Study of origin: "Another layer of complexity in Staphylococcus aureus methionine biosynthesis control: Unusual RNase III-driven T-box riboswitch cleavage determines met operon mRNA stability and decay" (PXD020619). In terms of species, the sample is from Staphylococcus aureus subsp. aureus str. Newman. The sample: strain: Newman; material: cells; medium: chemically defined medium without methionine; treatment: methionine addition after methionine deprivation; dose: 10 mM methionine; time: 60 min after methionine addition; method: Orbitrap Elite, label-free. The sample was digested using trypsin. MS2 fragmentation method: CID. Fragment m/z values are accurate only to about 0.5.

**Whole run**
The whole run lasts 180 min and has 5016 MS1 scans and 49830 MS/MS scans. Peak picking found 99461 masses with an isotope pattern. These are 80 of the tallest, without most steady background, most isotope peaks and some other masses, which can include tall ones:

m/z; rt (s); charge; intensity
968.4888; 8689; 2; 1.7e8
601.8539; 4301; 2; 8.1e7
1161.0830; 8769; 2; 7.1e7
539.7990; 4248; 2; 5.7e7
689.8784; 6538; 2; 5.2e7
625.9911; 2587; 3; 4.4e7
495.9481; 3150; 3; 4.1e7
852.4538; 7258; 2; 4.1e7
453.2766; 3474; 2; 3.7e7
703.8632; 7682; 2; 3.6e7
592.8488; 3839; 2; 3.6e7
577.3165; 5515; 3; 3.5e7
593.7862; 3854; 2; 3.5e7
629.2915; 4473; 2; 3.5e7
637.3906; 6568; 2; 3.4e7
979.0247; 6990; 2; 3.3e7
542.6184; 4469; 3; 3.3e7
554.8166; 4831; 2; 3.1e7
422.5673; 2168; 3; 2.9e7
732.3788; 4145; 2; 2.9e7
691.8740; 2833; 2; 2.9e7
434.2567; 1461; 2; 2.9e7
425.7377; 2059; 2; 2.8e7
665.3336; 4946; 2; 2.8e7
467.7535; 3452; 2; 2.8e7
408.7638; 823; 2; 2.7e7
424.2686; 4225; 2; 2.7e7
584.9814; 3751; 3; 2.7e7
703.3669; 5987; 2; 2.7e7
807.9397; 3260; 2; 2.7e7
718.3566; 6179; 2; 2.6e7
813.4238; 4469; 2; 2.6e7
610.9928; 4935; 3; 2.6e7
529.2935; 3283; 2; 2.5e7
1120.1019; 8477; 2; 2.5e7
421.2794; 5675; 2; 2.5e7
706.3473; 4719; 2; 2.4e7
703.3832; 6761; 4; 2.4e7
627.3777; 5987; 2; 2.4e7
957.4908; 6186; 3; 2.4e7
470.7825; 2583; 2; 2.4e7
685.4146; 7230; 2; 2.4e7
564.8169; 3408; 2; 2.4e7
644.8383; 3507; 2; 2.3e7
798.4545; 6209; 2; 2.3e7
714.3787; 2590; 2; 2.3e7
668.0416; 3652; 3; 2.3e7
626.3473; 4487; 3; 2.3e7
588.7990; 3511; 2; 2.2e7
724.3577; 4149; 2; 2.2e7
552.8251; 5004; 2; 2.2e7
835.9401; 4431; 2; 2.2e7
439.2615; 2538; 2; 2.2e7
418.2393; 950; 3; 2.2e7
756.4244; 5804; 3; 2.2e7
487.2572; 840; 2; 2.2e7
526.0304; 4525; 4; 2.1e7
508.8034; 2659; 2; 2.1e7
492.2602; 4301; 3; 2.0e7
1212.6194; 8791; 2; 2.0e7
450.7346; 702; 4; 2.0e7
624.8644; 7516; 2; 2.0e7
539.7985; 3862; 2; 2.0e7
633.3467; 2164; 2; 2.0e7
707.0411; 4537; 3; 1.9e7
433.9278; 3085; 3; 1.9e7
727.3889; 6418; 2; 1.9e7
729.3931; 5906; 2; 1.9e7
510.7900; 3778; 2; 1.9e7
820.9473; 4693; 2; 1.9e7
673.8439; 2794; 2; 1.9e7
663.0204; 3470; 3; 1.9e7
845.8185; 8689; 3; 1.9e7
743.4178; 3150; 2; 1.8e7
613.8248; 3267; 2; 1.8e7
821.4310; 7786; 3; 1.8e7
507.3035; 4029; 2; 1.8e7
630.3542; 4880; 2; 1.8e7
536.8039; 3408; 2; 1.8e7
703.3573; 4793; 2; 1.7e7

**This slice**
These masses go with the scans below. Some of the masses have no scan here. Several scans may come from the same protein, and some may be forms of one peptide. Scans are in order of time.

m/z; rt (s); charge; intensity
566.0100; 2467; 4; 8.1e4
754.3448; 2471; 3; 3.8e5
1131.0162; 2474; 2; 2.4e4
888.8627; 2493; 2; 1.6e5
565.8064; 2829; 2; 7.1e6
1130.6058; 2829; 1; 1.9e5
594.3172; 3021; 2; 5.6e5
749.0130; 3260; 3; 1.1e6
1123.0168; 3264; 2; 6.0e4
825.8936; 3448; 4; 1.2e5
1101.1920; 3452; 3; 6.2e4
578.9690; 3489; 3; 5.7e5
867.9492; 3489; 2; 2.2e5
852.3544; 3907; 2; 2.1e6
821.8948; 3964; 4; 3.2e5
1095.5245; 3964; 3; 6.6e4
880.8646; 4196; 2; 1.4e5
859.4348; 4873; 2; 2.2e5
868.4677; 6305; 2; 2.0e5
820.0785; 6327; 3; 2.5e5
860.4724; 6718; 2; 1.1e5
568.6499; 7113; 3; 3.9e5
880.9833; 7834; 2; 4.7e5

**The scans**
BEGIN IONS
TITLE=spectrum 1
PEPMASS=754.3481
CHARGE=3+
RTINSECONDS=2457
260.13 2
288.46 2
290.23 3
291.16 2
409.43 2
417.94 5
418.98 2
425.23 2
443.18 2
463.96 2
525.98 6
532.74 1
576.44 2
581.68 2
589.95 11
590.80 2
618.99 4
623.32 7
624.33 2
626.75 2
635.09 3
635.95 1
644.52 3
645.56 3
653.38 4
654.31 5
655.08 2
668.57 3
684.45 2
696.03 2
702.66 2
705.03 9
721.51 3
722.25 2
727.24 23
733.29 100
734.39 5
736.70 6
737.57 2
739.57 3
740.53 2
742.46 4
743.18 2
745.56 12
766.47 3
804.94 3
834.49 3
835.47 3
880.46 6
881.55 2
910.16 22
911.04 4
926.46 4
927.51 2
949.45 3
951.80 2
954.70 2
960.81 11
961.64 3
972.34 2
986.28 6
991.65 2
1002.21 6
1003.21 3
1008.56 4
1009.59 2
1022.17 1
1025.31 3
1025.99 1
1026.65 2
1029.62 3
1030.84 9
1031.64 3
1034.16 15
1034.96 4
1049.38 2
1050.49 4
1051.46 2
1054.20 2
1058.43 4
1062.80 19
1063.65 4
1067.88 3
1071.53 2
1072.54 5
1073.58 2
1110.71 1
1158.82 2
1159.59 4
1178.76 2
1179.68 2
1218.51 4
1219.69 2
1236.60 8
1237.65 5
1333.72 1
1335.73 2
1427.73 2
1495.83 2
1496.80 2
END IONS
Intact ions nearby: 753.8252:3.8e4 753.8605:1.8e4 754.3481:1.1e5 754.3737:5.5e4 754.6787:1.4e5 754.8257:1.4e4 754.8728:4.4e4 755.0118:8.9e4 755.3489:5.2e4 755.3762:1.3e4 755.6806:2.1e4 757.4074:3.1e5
Matches:
#1 HGM[+15.9949]TPIIC[+57.0215]VGETDEERESGK [probable]
Fragment assignments: y10^2+ at 589.95 | y11^2+ at 618.99 | b6 at 653.38 | y12^2+ at 668.57 | b7 at 766.47 | y14^2+ at 804.94 | y16^2+ at 910.16 | b8 at 926.46 | b8 M+1 at 927.51 | y8 at 949.45 | y17^2+ at 960.81 | b18^2+ at 1029.62 | y18^2+ at 1034.16 | y9 at 1050.49 | y9 M+1 at 1051.46 | y19^2+ at 1062.80 | y11 at 1236.60 | y11 M+1 at 1237.65 | y13 at 1495.83 | y13 M+1 at 1496.80

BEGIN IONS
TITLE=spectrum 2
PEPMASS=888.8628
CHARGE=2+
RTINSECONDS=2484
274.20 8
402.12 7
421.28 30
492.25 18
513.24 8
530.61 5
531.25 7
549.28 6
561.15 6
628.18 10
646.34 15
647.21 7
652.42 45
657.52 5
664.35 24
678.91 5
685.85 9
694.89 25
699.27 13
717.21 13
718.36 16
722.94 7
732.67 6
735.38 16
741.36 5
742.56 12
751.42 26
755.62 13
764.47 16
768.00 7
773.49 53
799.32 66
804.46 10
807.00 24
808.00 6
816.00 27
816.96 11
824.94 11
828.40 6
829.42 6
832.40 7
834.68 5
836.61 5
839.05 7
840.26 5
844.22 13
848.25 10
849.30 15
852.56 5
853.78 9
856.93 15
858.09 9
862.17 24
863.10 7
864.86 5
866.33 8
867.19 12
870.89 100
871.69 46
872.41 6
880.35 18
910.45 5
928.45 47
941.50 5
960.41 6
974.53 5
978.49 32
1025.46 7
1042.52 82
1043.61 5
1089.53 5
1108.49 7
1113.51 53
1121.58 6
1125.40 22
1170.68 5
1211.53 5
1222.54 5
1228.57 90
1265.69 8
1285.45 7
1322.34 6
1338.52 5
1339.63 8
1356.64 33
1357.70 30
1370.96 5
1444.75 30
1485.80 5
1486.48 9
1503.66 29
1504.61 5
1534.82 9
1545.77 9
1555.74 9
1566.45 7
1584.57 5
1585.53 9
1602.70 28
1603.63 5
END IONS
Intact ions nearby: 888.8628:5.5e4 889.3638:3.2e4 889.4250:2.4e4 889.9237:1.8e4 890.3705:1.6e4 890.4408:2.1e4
Matches:
#1 [+57.0215]-SSTSEDANEM[+15.9949]C[+57.0215]AFVR [likely]
Fragment assignments: y2 at 274.20 | y3 at 421.28 | y4 at 492.25 | b5-H2O at 531.25 | b5 at 549.28 | b6-H2O at 646.34 | b6-H2O M+1 at 647.21 | y5 at 652.42 | b6 at 664.35 | y12^2+ at 722.94 | b7 at 735.38 | y13-H2O^2+ at 764.47 | y13^2+ at 773.49 | y6 at 799.32 | b8-NH3 at 832.40 | b8 at 849.30 | y7-H2O at 910.45 | y7 at 928.45 | b9-H2O at 960.41 | b9 at 978.49 | y8-NH3 at 1025.46 | y8 at 1042.52 | y8 M+1 at 1043.61 | b10-NH3 at 1108.49 | y9 at 1113.51 | b10 at 1125.40 | y10-NH3 at 1211.53 | y10 at 1228.57 | b11 at 1285.45 | b12-H2O at 1338.52 | y11-H2O at 1339.63 | b12 at 1356.64 | y12 at 1444.75 | b13 at 1503.66 | b13 M+1 at 1504.61 | y13 at 1545.77 | b14-H2O at 1584.57 | b14 at 1602.70 | b14 M+1 at 1603.63

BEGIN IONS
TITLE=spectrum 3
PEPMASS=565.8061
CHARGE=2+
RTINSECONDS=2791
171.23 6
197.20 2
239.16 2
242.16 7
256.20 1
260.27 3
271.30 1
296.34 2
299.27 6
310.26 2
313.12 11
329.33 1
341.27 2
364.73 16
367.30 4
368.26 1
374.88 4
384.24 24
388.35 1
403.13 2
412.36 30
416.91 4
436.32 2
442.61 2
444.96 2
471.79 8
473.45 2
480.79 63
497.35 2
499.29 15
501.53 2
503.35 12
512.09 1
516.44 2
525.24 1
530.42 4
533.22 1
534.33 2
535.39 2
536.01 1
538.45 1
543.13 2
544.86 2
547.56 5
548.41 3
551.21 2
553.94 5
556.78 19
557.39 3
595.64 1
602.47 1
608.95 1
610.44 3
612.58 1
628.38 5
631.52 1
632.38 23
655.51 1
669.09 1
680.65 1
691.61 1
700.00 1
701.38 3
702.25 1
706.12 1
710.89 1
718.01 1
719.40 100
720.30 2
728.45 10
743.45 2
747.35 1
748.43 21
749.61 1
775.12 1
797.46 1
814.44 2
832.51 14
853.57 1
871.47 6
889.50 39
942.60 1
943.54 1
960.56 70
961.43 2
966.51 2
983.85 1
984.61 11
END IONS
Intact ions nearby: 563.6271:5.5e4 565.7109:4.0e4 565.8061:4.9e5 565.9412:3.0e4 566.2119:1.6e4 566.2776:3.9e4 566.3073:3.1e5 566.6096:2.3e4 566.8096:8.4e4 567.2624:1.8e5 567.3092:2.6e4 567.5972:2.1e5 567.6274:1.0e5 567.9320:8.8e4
Matches:
#1 AVAGLSEDQLK [confident]
Fragment assignments: b2 at 171.23 | b3 at 242.16 | y2 at 260.27 | b4 at 299.27 | a5 at 384.24 | b5 at 412.36 | y7^2+ at 416.91 | y9-H2O^2+ at 471.79 | y9^2+ at 480.79 | b6 at 499.29 | y4 at 503.35 | y10^2+ at 530.42 | parent-H2O^2+ at 556.78 | b7-H2O at 610.44 | b7 at 628.38 | y5 at 632.38 | y6-H2O at 701.38 | y6-H2O M+1 at 702.25 | y6 at 719.40 | y6 M+1 at 720.30 | b8 at 743.45 | y7-H2O at 814.44 | y7 at 832.51 | y8 at 889.50 | y9 at 960.56 | y9 M+1 at 961.43 | b10 at 984.61

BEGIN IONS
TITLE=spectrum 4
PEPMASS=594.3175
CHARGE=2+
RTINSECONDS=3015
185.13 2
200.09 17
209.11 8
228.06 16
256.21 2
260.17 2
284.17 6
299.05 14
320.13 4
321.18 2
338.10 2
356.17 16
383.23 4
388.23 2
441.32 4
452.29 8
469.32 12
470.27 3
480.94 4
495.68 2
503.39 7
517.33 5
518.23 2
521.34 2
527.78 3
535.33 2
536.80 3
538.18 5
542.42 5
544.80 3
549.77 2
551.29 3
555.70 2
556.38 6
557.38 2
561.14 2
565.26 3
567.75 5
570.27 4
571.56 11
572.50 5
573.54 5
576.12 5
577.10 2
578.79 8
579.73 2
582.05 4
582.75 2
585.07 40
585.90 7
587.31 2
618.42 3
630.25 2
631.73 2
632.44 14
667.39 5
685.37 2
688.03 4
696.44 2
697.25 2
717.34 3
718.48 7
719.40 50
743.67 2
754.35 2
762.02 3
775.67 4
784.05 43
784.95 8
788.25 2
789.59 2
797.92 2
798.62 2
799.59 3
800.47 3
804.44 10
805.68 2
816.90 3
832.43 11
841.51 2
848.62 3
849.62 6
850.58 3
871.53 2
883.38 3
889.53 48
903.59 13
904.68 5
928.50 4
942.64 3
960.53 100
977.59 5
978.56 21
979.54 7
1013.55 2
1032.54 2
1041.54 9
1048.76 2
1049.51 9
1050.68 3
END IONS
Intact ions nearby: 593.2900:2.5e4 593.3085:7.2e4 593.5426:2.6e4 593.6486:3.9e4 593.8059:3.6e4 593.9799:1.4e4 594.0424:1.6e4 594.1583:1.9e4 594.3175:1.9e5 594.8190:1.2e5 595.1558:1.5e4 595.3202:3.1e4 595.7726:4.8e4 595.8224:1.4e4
Relative to scan 3, the neutral mass is about 57.02 Da heavier. The peaks in common include scan 3's y4, y5, y6, y7, y8 and y9. Shifted by that mass: that scan's b2 to 228.06, b3 to 299.05, b4 to 356.17, b5 to 469.32, b6 to 556.38.
Matches:
#1 [+57.0215]-AVAGLSEDQLK [likely]
Fragment assignments: a2 at 200.09 | b2 at 228.06 | b3 at 299.05 | b4 at 356.17 | y3 at 388.23 | a5 at 441.32 | b5-NH3 at 452.29 | b5 at 469.32 | b5 M+1 at 470.27 | y4 at 503.39 | b6 at 556.38 | b6 M+1 at 557.38 | parent-H2O^2+ at 585.07 | y5 at 632.44 | b7-H2O at 667.39 | b7 at 685.37 | y6 at 719.40 | b8 at 800.47 | y7 at 832.43 | y8-H2O at 871.53 | y8 at 889.53 | b9 at 928.50 | y9 at 960.53 | b10 at 1041.54

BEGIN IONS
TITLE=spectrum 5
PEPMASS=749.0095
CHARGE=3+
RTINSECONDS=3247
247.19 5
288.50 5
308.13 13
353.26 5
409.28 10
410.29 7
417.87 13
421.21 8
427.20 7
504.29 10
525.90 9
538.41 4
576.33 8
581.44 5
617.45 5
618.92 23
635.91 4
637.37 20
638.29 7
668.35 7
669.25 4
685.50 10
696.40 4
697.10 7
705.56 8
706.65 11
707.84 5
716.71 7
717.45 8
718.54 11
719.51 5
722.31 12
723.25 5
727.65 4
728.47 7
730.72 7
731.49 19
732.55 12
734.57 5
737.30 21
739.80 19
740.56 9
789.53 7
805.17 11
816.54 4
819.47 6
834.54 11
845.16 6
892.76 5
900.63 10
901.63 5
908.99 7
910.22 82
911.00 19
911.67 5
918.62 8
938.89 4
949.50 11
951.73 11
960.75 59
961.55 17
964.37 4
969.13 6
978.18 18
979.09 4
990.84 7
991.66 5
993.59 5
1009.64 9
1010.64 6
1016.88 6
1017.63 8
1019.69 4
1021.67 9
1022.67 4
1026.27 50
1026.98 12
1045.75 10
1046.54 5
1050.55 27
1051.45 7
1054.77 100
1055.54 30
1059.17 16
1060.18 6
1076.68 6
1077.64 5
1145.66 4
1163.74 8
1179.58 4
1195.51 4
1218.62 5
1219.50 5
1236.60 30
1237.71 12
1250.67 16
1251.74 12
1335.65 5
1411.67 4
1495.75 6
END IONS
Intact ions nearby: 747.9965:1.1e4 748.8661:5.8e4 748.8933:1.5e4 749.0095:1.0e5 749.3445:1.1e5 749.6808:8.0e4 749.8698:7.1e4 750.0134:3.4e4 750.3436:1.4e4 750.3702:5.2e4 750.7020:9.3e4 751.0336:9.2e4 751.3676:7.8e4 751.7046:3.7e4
Compared with scan 1, this peptide measures about 16.02 Da lighter. The peaks in common include scan 1's y9, y11, y11^2+, y12^2+, y13, y14^2+, y16^2+ and y17^2+. Shifted by that mass, divided by the ion's charge: that scan's b6 to 637.37, b18^2+ to 1021.67, y18^2+ to 1026.27, y19^2+ to 1054.77.
Matches:
#1 HGMTPIIC[+57.0215]VGETDEERESGK [confident]
Fragment assignments: b3-H2O at 308.13 | b4-H2O at 409.28 | y7^2+ at 417.87 | b4 at 427.20 | y9^2+ at 525.90 | y5 at 576.33 | y11^2+ at 618.92 | b6 at 637.37 | b6 M+1 at 638.29 | y12^2+ at 668.35 | y6 at 705.56 | b13^2+ at 706.65 | y14^2+ at 805.17 | y7 at 834.54 | y16^2+ at 910.22 | y8 at 949.50 | y17-H2O^2+ at 951.73 | y17^2+ at 960.75 | b17^2+ at 978.18 | b9 at 1009.64 | b9 M+1 at 1010.64 | b18^2+ at 1021.67 | y18^2+ at 1026.27 | y19-H2O^2+ at 1045.75 | y9 at 1050.55 | y9 M+1 at 1051.45 | y19^2+ at 1054.77 | y10 at 1179.58 | b11 at 1195.51 | y11 at 1236.60 | y11 M+1 at 1237.71 | y12 at 1335.65 | b13 at 1411.67 | y13 at 1495.75

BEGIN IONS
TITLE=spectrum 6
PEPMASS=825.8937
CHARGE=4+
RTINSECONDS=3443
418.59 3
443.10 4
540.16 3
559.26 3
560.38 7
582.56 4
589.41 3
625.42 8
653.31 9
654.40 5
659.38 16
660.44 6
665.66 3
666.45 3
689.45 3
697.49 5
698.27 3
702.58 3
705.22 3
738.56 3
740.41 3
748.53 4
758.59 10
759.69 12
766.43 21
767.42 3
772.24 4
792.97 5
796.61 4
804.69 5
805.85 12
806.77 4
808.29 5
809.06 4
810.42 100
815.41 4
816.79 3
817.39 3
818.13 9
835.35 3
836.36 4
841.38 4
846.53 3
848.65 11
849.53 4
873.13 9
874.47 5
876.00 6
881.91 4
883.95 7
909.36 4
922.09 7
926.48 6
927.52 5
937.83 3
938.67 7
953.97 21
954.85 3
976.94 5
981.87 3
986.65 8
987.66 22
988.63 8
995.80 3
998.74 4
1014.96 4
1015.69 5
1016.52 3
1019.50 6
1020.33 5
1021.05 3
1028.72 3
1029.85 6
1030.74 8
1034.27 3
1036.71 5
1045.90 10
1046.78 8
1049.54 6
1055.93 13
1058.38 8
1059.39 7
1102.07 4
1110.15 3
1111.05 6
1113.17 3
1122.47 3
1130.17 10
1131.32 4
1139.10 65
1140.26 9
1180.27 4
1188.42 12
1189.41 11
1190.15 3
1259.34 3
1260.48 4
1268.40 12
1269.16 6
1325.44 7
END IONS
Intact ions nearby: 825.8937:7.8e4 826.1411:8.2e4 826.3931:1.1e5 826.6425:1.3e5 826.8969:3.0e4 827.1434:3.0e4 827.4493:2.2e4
Relative to scan 1, the neutral mass is about 1039.52 Da heavier. The peaks in common include scan 1's b6, b7 and b8. Moved by the same mass, divided by the ion's charge: scan 1's y12^2+ to 1188.42 (y22^2+ here).
Matches:
#1 HGM[+15.9949]TPIIC[+57.0215]VGETDEERESGKANDVVGEQVK [confident]
Fragment assignments: b4 at 443.10 | b5 at 540.16 | y5 at 560.38 | b6 at 653.31 | y6 at 659.38 | y6 M+1 at 660.44 | y7 at 758.59 | y21^3+ at 759.69 | b7 at 766.43 | b7 M+1 at 767.42 | b22^3+ at 810.42 | b23^3+ at 848.65 | y16^2+ at 873.13 | b8 at 926.48 | y9 at 987.66 | y9 M+1 at 988.63 | y19^2+ at 1045.90 | y10 or b19^2+ at 1058.38 | y22^2+ at 1188.42 | y23^2+ at 1268.40

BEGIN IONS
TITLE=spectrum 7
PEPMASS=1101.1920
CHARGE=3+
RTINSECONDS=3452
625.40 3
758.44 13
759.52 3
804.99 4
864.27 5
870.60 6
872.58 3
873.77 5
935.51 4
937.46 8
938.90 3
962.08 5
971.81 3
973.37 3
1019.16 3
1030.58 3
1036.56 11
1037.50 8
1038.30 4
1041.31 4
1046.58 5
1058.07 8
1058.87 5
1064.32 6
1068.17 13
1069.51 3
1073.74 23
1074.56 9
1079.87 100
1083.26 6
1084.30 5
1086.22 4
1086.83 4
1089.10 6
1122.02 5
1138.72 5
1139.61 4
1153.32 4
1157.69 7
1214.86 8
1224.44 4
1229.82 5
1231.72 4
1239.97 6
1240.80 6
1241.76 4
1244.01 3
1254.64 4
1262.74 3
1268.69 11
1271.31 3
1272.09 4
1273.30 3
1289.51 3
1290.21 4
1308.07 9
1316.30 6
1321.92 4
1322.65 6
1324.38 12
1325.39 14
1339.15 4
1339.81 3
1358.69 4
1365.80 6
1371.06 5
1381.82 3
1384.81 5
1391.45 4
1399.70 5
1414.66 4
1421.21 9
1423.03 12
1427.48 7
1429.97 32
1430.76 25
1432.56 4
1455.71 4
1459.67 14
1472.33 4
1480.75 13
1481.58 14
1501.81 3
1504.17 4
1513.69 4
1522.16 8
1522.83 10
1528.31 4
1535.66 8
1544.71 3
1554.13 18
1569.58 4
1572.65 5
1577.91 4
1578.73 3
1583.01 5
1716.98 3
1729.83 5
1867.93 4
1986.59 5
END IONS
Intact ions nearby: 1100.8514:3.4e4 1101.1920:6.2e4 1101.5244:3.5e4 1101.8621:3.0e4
Matches:
#1 HGM[+15.9949]TPIIC[+57.0215]VGETDEERESGKANDVVGEQVK at M+1 [probable]
Fragment assignments: y7 at 758.44 | y7 M+1 at 759.52 | y17^2+ at 937.46 | y19-H2O^2+ or y28^3+ at 1036.56 | b19^2+ at 1058.07 | b20^2+ at 1122.02 | y21^2+ at 1138.72 | b23^2+ at 1272.09 | y24^2+ at 1324.38 | b25^2+ at 1371.06 | b13 at 1427.48 | y26^2+ at 1429.97 | y14 at 1459.67 | b28^2+ at 1528.31 | y28^2+ at 1554.13

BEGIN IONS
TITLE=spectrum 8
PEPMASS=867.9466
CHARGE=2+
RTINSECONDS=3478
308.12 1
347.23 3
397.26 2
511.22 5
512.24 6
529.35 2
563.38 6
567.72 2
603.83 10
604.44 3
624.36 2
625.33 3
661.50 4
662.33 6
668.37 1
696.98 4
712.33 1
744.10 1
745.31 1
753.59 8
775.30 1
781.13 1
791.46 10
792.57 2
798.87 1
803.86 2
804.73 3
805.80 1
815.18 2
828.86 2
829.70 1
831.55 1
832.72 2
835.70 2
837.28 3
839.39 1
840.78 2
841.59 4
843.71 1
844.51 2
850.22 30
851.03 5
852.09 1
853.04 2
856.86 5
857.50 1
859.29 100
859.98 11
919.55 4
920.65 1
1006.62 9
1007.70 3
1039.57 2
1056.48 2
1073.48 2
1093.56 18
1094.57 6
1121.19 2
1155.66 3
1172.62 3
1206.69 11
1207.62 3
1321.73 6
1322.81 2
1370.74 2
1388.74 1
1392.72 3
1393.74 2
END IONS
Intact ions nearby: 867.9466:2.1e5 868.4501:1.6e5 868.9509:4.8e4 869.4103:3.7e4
Matches:
#1 QTIADLSSKEVSEATR [confident]
Fragment assignments: y3 at 347.23 | b5-H2O at 511.22 | b5-NH3 at 512.24 | y5 at 563.38 | y11^2+ at 603.83 | b6-H2O at 624.36 | b6-NH3 at 625.33 | y12^2+ at 661.50 | y6 at 662.33 | y13^2+ at 696.98 | y14^2+ at 753.59 | y7 at 791.46 | y7 M+1 at 792.57 | parent-H2O^2+ at 859.29 | y8 at 919.55 | y8 M+1 at 920.65 | y9 at 1006.62 | y9 M+1 at 1007.70 | y10 at 1093.56 | y10 M+1 at 1094.57 | b11-NH3 at 1155.66 | b11 at 1172.62 | y11 at 1206.69 | y11 M+1 at 1207.62 | y12 at 1321.73 | y12 M+1 at 1322.81 | b13 at 1388.74 | y13 at 1392.72 | y13 M+1 at 1393.74

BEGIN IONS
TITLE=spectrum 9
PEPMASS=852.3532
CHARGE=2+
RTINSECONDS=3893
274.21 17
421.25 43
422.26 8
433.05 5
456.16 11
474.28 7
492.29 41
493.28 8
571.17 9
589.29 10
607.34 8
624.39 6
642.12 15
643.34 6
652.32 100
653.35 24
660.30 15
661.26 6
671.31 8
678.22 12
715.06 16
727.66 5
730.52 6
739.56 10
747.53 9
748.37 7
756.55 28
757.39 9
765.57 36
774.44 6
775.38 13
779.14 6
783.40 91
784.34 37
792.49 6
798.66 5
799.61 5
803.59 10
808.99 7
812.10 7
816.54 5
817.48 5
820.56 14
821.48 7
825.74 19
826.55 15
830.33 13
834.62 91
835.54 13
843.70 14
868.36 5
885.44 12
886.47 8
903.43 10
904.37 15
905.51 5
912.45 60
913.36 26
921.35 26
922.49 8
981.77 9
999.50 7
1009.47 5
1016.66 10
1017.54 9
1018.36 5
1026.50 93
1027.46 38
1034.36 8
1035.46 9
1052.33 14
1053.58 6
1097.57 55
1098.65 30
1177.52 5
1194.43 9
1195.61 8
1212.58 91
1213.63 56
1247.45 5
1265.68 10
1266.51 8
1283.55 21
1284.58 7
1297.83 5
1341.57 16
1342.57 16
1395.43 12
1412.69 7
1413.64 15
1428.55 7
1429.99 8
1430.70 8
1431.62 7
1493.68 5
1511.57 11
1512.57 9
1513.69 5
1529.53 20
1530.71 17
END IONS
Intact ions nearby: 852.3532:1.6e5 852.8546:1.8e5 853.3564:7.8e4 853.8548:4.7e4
Matches:
#1 SSTSEDANEMC[+57.0215]AFVR [confident]
Fragment assignments: y2 at 274.21 | y3 at 421.25 | y3 M+1 at 422.26 | y4 at 492.29 | y4 M+1 at 493.28 | b6-H2O at 589.29 | b6 at 607.34 | y5 at 652.32 | y5 M+1 at 653.35 | b7-H2O at 660.30 | b7-H2O M+1 at 661.26 | y11^2+ at 671.31 | b7 at 678.22 | y12^2+ at 715.06 | y13^2+ at 765.57 | b8-H2O at 774.44 | b8-NH3 at 775.38 | y6 at 783.40 | y6 M+1 at 784.34 | y14^2+ at 808.99 | b9-H2O at 903.43 | b9-NH3 at 904.37 | b9-NH3 M+1 at 905.51 | y7 at 912.45 | y7 M+1 at 913.36 | b9 at 921.35 | b9 M+1 at 922.49 | y8-NH3 at 1009.47 | y8 at 1026.50 | y8 M+1 at 1027.46 | b10-H2O at 1034.36 | b10-NH3 at 1035.46 | b10 at 1052.33 | y9 at 1097.57 | y9 M+1 at 1098.65 | b11-H2O at 1194.43 | b11-H2O M+1 at 1195.61 | y10 at 1212.58 | y10 M+1 at 1213.63 | b12 at 1283.55 | b12 M+1 at 1284.58 | y11 at 1341.57 | y11 M+1 at 1342.57 | y12 at 1428.55 | b13 at 1430.70 | b13 M+1 at 1431.62 | b14-H2O at 1511.57 | b14 or y13 at 1529.53

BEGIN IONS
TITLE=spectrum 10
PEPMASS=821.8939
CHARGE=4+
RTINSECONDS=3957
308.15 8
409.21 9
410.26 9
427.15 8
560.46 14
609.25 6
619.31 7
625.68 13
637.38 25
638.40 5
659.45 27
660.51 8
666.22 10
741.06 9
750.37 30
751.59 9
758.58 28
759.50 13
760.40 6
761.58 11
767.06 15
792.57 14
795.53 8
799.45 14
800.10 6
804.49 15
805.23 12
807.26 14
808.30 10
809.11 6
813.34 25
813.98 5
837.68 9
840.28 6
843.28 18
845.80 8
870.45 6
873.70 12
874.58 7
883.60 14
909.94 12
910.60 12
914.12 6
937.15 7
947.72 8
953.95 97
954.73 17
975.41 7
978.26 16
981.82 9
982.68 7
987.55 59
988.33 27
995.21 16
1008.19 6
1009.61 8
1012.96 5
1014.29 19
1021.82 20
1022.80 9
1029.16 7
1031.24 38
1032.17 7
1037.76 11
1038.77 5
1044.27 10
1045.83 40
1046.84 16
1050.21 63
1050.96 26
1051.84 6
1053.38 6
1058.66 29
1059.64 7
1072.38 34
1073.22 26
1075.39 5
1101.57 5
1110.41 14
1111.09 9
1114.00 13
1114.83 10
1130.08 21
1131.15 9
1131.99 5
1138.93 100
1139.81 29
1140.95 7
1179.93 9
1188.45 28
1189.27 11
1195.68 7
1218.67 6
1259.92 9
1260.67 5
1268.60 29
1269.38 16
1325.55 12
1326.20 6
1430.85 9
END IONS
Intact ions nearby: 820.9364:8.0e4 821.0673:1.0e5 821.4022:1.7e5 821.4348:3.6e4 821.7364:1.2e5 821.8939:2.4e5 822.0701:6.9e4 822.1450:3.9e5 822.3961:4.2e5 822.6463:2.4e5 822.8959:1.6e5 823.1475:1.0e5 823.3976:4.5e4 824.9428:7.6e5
Against scan 6, the neutral mass is about 16.00 Da lighter. Recurring here: that scan's y5, y6, y7, y9, y19^2+ and y22^2+. Moved by the same mass: that scan's b4 to 427.15, b6 to 637.38, b7 to 750.37, b8 to 910.60.
Matches:
#1 HGMTPIIC[+57.0215]VGETDEERESGKANDVVGEQVK [confident]
Fragment assignments: b3-H2O at 308.15 | b4-H2O at 409.21 | b4 at 427.15 | y5 at 560.46 | y17^3+ at 625.68 | b6 at 637.38 | b6 M+1 at 638.40 | y6 at 659.45 | y6 M+1 at 660.51 | b7 at 750.37 | y7 at 758.58 | y7 M+1 at 759.50 | b21^3+ at 767.06 | b8 at 910.60 | y26^3+ at 953.95 | b17^2+ at 978.26 | y9 at 987.55 | y18^2+ at 995.21 | b9 at 1009.61 | b18^2+ at 1021.82 | y28^3+ at 1031.24 | y19^2+ at 1045.83 | b19^2+ at 1050.21 | y10 at 1058.66 | y10 M+1 at 1059.64 | y20^2+ at 1110.41 | b20^2+ at 1114.00 | y21^2+ at 1138.93 | y22^2+ at 1188.45 | b11 at 1195.68

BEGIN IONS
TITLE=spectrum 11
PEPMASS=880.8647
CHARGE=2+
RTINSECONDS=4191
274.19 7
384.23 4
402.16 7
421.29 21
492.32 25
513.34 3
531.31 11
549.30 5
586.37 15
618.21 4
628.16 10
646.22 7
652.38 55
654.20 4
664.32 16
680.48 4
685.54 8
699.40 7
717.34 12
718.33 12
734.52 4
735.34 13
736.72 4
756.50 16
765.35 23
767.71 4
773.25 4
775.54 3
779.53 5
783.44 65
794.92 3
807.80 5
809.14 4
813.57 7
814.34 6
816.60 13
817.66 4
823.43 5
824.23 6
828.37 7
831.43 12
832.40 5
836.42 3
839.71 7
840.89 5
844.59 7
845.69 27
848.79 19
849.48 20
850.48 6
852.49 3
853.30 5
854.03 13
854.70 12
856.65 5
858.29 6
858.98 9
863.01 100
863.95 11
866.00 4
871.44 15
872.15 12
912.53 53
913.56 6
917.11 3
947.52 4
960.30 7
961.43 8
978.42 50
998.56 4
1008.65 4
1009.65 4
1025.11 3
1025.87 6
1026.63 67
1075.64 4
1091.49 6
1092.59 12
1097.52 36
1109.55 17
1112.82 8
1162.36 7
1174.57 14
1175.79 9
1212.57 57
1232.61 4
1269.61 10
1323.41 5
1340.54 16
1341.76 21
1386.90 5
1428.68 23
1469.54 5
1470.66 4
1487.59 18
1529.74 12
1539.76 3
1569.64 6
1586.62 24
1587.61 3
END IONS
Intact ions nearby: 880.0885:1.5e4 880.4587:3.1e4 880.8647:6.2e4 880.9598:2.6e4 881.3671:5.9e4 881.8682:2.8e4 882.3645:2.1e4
Compared with scan 9, the neutral mass is about 57.02 Da heavier. Shared peaks include scan 9's y5, y6, y7, y8, y9, y10, y11 and y12. Shifted by that mass: that scan's b6 to 664.32, b7 to 735.34, b9 to 978.42, b10 to 1109.55, b12 to 1340.54.
Matches:
#1 [+57.0215]-SSTSEDANEMC[+57.0215]AFVR [likely]
Fragment assignments: y2 at 274.19 | b4-H2O at 402.16 | y3 at 421.29 | y4 at 492.32 | b5-H2O at 531.31 | b5 at 549.30 | b6-H2O at 646.22 | y5 at 652.38 | b6 at 664.32 | b7-H2O at 717.34 | b7 at 735.34 | y13-H2O^2+ at 756.50 | y13^2+ or y6-H2O at 765.35 | y6 at 783.44 | b8-H2O at 831.43 | b8 at 849.48 | b8 M+1 at 850.48 | parent-H2O^2+ at 872.15 | y7 at 912.53 | y7 M+1 at 913.56 | b9-NH3 at 961.43 | b9 at 978.42 | y8 at 1026.63 | b10-H2O at 1091.49 | y9 at 1097.52 | b10 at 1109.55 | y10 at 1212.57 | b11 at 1269.61 | b12-NH3 at 1323.41 | b12 at 1340.54 | y11 at 1341.76 | y12 at 1428.68 | b13-H2O at 1469.54 | b13 at 1487.59 | y13 at 1529.74 | b14-NH3 at 1569.64 | b14 at 1586.62 | b14 M+1 at 1587.61

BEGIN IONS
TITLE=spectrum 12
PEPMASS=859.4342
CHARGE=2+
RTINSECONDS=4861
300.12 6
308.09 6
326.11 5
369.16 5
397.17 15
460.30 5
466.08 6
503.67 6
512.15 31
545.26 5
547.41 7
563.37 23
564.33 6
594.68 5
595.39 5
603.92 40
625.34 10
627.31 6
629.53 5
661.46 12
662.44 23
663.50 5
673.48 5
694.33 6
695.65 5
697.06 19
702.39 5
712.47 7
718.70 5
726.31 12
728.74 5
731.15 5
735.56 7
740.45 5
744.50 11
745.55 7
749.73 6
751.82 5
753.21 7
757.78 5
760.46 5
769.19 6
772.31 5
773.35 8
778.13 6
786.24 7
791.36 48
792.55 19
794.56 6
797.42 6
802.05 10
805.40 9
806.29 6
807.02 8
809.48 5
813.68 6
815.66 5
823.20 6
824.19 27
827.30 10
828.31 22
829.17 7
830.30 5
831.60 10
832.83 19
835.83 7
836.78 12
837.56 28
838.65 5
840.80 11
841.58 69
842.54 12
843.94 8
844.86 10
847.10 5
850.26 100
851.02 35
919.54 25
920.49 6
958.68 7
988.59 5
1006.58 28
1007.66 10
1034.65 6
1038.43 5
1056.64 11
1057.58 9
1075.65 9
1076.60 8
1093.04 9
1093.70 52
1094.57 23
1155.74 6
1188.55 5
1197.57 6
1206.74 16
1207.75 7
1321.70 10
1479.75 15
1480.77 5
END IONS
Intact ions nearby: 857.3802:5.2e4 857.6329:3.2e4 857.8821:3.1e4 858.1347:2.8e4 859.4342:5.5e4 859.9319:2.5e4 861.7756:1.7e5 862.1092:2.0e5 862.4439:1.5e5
Against scan 8, the neutral mass is about 17.02 Da lighter. Shared peaks include that scan's y8, y9, y10, y11, y11^2+, y12, y12^2+ and y13^2+. Moved by the same mass: that scan's b11 to 1155.74.
Matches:
#1 [-17.0265]-QTIADLSSKEVSEATR [confident]
Fragment assignments: b4 at 397.17 | y8^2+ at 460.30 | b5 at 512.15 | y5-H2O at 545.26 | y10^2+ at 547.41 | y5 at 563.37 | y5 M+1 at 564.33 | y11^2+ at 603.92 | b6 at 625.34 | y12^2+ at 661.46 | y6 at 662.44 | y6 M+1 at 663.50 | b7-H2O at 694.33 | y13^2+ at 697.06 | b7 at 712.47 | y14-H2O^2+ at 744.50 | y7-H2O at 773.35 | y7 at 791.36 | y7 M+1 at 792.55 | parent-H2O^2+ at 850.26 | y8 at 919.54 | y8 M+1 at 920.49 | y9-H2O at 988.59 | y9 at 1006.58 | y9 M+1 at 1007.66 | b10 at 1056.64 | b10 M+1 at 1057.58 | y10-H2O at 1075.65 | y10 at 1093.70 | y10 M+1 at 1094.57 | b11 at 1155.74 | y11 at 1206.74 | y11 M+1 at 1207.75 | y12 at 1321.70

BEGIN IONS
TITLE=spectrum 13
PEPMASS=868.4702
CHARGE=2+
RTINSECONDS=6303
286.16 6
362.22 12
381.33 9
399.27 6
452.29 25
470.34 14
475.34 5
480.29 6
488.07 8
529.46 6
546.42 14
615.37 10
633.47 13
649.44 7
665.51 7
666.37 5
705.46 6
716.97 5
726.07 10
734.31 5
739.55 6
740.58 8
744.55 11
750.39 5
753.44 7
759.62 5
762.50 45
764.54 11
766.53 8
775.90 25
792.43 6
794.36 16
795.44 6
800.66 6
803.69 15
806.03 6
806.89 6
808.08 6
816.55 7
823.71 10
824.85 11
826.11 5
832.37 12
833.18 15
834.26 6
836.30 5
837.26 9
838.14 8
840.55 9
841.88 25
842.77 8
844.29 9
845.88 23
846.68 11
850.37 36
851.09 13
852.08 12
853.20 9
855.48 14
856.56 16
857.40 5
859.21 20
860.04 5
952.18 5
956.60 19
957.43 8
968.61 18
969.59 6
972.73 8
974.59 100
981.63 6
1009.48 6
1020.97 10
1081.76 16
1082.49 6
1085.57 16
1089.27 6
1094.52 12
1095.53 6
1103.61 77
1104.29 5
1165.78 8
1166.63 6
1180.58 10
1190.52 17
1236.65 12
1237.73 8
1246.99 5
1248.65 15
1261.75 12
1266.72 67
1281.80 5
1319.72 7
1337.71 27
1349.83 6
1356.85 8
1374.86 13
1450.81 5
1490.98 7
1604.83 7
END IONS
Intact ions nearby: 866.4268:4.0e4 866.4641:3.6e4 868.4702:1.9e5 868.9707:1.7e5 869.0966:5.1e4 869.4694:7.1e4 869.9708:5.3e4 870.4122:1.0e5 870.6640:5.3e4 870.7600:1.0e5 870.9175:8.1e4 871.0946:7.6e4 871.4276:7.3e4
Matches:
#1 SVVIAYEPIW[+31.9898]AIGTGK [probable]
Fragment assignments: b3 at 286.16 | y4 at 362.22 | b4-H2O at 381.33 | b4 at 399.27 | b5-H2O at 452.29 | b5 at 470.34 | y5 at 475.34 | y9^2+ at 488.07 | y6 at 546.42 | b6-H2O at 615.37 | b6 at 633.47 | y13^2+ at 726.07 | b7-H2O at 744.55 | b7 at 762.50 | y7 at 764.54 | y9-H2O at 956.60 | y9-H2O M+1 at 957.43 | b9 at 972.73 | y9 at 974.59 | y10-H2O at 1085.57 | y10 at 1103.61 | b10 at 1190.52 | y11-H2O at 1248.65 | b11 at 1261.75 | y11 at 1266.72 | y12-H2O at 1319.72 | y12 at 1337.71 | b12-H2O at 1356.85 | b12 at 1374.86 | y13 at 1450.81

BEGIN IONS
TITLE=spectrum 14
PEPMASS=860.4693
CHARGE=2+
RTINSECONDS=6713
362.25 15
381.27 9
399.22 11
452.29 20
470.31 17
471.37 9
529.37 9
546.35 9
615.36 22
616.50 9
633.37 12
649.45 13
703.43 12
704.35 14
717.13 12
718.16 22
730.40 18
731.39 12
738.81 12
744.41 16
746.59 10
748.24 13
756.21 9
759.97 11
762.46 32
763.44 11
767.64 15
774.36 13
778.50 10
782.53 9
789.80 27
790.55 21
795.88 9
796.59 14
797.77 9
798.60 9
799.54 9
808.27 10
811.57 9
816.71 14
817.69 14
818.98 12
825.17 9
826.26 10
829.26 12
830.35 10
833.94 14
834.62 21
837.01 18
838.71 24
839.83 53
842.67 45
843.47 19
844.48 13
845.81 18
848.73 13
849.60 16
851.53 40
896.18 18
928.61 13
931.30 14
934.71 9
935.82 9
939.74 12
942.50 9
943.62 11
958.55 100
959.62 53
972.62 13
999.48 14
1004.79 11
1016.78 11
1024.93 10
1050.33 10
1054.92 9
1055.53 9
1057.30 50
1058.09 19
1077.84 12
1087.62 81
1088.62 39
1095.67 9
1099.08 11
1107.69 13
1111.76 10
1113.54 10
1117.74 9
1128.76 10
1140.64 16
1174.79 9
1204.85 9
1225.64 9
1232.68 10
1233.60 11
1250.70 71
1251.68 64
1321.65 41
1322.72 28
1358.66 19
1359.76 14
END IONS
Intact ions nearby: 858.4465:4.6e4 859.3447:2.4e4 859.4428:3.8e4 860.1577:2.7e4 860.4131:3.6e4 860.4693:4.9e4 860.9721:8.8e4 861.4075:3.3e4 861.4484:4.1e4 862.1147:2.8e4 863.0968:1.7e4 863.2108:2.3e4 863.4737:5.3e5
Compared with scan 13, this peptide measures about 16.00 Da lighter. Shared peaks include that scan's b4, b5, b6, b7, b9, y4 and y6. Shifted by that mass: scan 13's y9 to 958.55, y10 to 1087.62, y11 to 1250.70, y12 to 1321.65.
Matches:
#1 SVVIAYEPIW[+15.9949]AIGTGK [likely]
Fragment assignments: y4 at 362.25 | b4-H2O at 381.27 | b4 at 399.22 | b5-H2O at 452.29 | b5 at 470.31 | y6-NH3 at 529.37 | y6 at 546.35 | b6-H2O at 615.36 | b6-H2O M+1 at 616.50 | b6 at 633.37 | y7-H2O at 730.40 | b7-H2O at 744.41 | b7 at 762.46 | b7 M+1 at 763.44 | y14^2+ at 767.64 | parent-H2O^2+ at 851.53 | y9 at 958.55 | y9 M+1 at 959.62 | b9 at 972.62 | y10 at 1087.62 | y10 M+1 at 1088.62 | y11-H2O at 1232.68 | y11-NH3 at 1233.60 | y11 at 1250.70 | y11 M+1 at 1251.68 | y12 at 1321.65 | y12 M+1 at 1322.72

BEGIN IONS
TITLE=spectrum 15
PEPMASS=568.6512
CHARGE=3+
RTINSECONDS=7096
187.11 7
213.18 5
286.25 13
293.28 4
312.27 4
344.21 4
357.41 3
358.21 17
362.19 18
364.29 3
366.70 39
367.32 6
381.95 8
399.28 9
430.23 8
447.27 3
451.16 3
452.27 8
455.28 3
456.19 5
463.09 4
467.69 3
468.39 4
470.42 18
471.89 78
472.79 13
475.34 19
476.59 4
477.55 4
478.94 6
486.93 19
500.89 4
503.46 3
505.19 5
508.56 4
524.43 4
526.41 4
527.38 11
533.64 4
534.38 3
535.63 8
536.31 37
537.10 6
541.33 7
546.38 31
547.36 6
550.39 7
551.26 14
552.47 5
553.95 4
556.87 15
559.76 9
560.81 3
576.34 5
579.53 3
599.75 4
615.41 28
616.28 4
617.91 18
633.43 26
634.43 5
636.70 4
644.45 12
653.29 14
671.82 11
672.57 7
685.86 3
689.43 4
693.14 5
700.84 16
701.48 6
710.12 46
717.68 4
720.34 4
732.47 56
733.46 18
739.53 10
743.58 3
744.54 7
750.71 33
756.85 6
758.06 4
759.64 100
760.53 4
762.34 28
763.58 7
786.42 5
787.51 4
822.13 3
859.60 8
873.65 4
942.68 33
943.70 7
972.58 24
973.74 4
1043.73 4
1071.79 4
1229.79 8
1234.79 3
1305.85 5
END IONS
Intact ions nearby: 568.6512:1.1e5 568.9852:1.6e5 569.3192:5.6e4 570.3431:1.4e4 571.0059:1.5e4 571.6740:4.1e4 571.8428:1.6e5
Relative to scan 13, the neutral mass is about 31.99 Da lighter. The peaks in common include scan 13's b4, b5, b6, b7, b9, y4, y5 and y6. Shifted by that mass, divided by the ion's charge: that scan's b11 to 1229.79, y7 to 732.47, y9 to 942.68, y9^2+ to 471.89, y11 to 1234.79.
Matches:
#1 SVVIAYEPIWAIGTGK [confident]
Fragment assignments: b3 at 286.25 | y4-H2O at 344.21 | y4 at 362.19 | y7^2+ at 366.70 | b4 at 399.28 | b8^2+ at 430.23 | b5 at 470.42 | y9^2+ at 471.89 | y5 at 475.34 | b9^2+ at 486.93 | y10-H2O^2+ at 527.38 | y10^2+ at 536.31 | y6 at 546.38 | y6 M+1 at 547.36 | b6-H2O or b11^2+ at 615.41 | y11^2+ at 617.91 | b6 at 633.43 | b6 M+1 at 634.43 | y12-H2O^2+ at 644.45 | y12^2+ at 653.29 | b12^2+ at 671.82 | b13^2+ or y13-H2O^2+ at 700.84 | y13^2+ at 710.12 | y7 at 732.47 | y7 M+1 at 733.46 | b14^2+ or y14-H2O^2+ at 750.71 | y14^2+ at 759.64 | b7 at 762.34 | b8 at 859.60 | y9 at 942.68 | y9 M+1 at 943.70 | b9 at 972.58 | b9 M+1 at 973.74 | b11 at 1229.79 | y11 at 1234.79 | y12 at 1305.85

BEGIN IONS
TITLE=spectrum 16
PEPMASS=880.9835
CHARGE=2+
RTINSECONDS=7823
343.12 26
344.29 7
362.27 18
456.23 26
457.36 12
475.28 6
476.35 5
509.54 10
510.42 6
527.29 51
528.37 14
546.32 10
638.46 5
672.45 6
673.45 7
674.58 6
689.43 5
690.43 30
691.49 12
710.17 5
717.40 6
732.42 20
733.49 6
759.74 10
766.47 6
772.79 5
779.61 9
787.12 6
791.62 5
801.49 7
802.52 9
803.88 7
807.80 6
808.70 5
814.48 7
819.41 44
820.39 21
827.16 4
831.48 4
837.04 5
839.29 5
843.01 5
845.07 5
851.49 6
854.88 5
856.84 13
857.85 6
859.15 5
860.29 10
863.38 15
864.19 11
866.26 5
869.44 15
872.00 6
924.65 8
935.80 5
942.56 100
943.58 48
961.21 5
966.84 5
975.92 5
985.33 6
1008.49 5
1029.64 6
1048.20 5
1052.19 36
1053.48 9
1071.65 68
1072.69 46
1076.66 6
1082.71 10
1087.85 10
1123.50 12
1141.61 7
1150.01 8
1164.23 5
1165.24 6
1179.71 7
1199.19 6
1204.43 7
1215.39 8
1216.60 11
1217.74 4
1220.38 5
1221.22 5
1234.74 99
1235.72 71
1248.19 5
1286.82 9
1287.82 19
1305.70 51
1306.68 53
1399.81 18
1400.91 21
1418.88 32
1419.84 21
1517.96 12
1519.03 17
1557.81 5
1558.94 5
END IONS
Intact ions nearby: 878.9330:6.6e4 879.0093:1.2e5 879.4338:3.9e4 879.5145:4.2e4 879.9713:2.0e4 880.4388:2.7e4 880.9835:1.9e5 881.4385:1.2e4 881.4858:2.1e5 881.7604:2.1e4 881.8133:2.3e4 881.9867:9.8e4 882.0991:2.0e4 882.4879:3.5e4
Relative to scan 15, this peptide measures about 57.02 Da heavier. The peaks in common include scan 15's y4, y5, y6, y7, y9, y11, y12 and y14^2+. Moved by the same mass: that scan's b3 to 343.12, b4 to 456.23, b5 to 527.29, b6 to 690.43, b7 to 819.41.
Matches:
#1 [+57.0215]-SVVIAYEPIWAIGTGK [likely]
Fragment assignments: b3 at 343.12 | y4 at 362.27 | b4 at 456.23 | y5 at 475.28 | b5 at 527.29 | y6 at 546.32 | b6-H2O at 672.45 | b6 at 690.43 | b6 M+1 at 691.49 | y7 at 732.42 | y7 M+1 at 733.49 | y14^2+ at 759.74 | b7-H2O at 801.49 | b7 at 819.41 | b7 M+1 at 820.39 | parent-H2O^2+ at 872.00 | y9 at 942.56 | y9 M+1 at 943.58 | b9 at 1029.64 | y10 at 1071.65 | y10 M+1 at 1072.69 | y11-H2O at 1216.60 | y11-H2O M+1 at 1217.74 | y11 at 1234.74 | y11 M+1 at 1235.72 | b11 at 1286.82 | y12 at 1305.70 | b12 at 1399.81 | y13 at 1418.88 | y13 M+1 at 1419.84 | y14 at 1517.96 | b14 at 1557.81 | b14 M+1 at 1558.94

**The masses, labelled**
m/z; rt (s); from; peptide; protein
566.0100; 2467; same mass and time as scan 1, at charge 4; HGM[+15.9949]TPIIC[+57.0215]VGETDEERESGK; tpiA
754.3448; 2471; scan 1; HGM[+15.9949]TPIIC[+57.0215]VGETDEERESGK; tpiA
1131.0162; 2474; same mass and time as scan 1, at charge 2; HGM[+15.9949]TPIIC[+57.0215]VGETDEERESGK; tpiA
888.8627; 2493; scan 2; [+57.0215]-SSTSEDANEM[+15.9949]C[+57.0215]AFVR (uncertain); tpiA, if the peptide is right
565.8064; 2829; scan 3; AVAGLSEDQLK; tpiA
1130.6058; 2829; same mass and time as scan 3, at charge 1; AVAGLSEDQLK; tpiA
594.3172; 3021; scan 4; [+57.0215]-AVAGLSEDQLK (uncertain); tpiA, if the peptide is right
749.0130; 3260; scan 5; HGMTPIIC[+57.0215]VGETDEERESGK; tpiA
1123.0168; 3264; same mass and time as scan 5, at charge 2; HGMTPIIC[+57.0215]VGETDEERESGK; tpiA
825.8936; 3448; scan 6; HGM[+15.9949]TPIIC[+57.0215]VGETDEERESGKANDVVGEQVK; tpiA
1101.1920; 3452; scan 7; HGM[+15.9949]TPIIC[+57.0215]VGETDEERESGKANDVVGEQVK at M+1; tpiA
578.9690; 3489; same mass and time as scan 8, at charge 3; QTIADLSSKEVSEATR; tpiA
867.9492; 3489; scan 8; QTIADLSSKEVSEATR; tpiA
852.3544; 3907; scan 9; SSTSEDANEMC[+57.0215]AFVR; tpiA
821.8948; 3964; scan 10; HGMTPIIC[+57.0215]VGETDEERESGKANDVVGEQVK; tpiA
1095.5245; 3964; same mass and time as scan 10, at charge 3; HGMTPIIC[+57.0215]VGETDEERESGKANDVVGEQVK; tpiA
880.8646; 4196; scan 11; [+57.0215]-SSTSEDANEMC[+57.0215]AFVR (uncertain); tpiA, if the peptide is right
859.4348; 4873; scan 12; [-17.0265]-QTIADLSSKEVSEATR; tpiA
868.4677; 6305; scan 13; SVVIAYEPIW[+31.9898]AIGTGK; tpiA
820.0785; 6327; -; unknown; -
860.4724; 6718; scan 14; SVVIAYEPIW[+15.9949]AIGTGK (uncertain); tpiA, if the peptide is right
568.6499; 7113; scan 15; SVVIAYEPIWAIGTGK; tpiA
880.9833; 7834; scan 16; [+57.0215]-SVVIAYEPIWAIGTGK (uncertain); tpiA, if the peptide is right

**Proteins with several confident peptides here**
- Scans 1, 3, 5, 6, 7, 8, 9, 10, 12, 13 and 15: 6 peptides of Triosephosphate isomerase (tpiA, A6QF83). These scans cover residues 121-150 and 152-209 of its 253 residues. Scans 2, 4, 11, 14 and 16 may belong here too.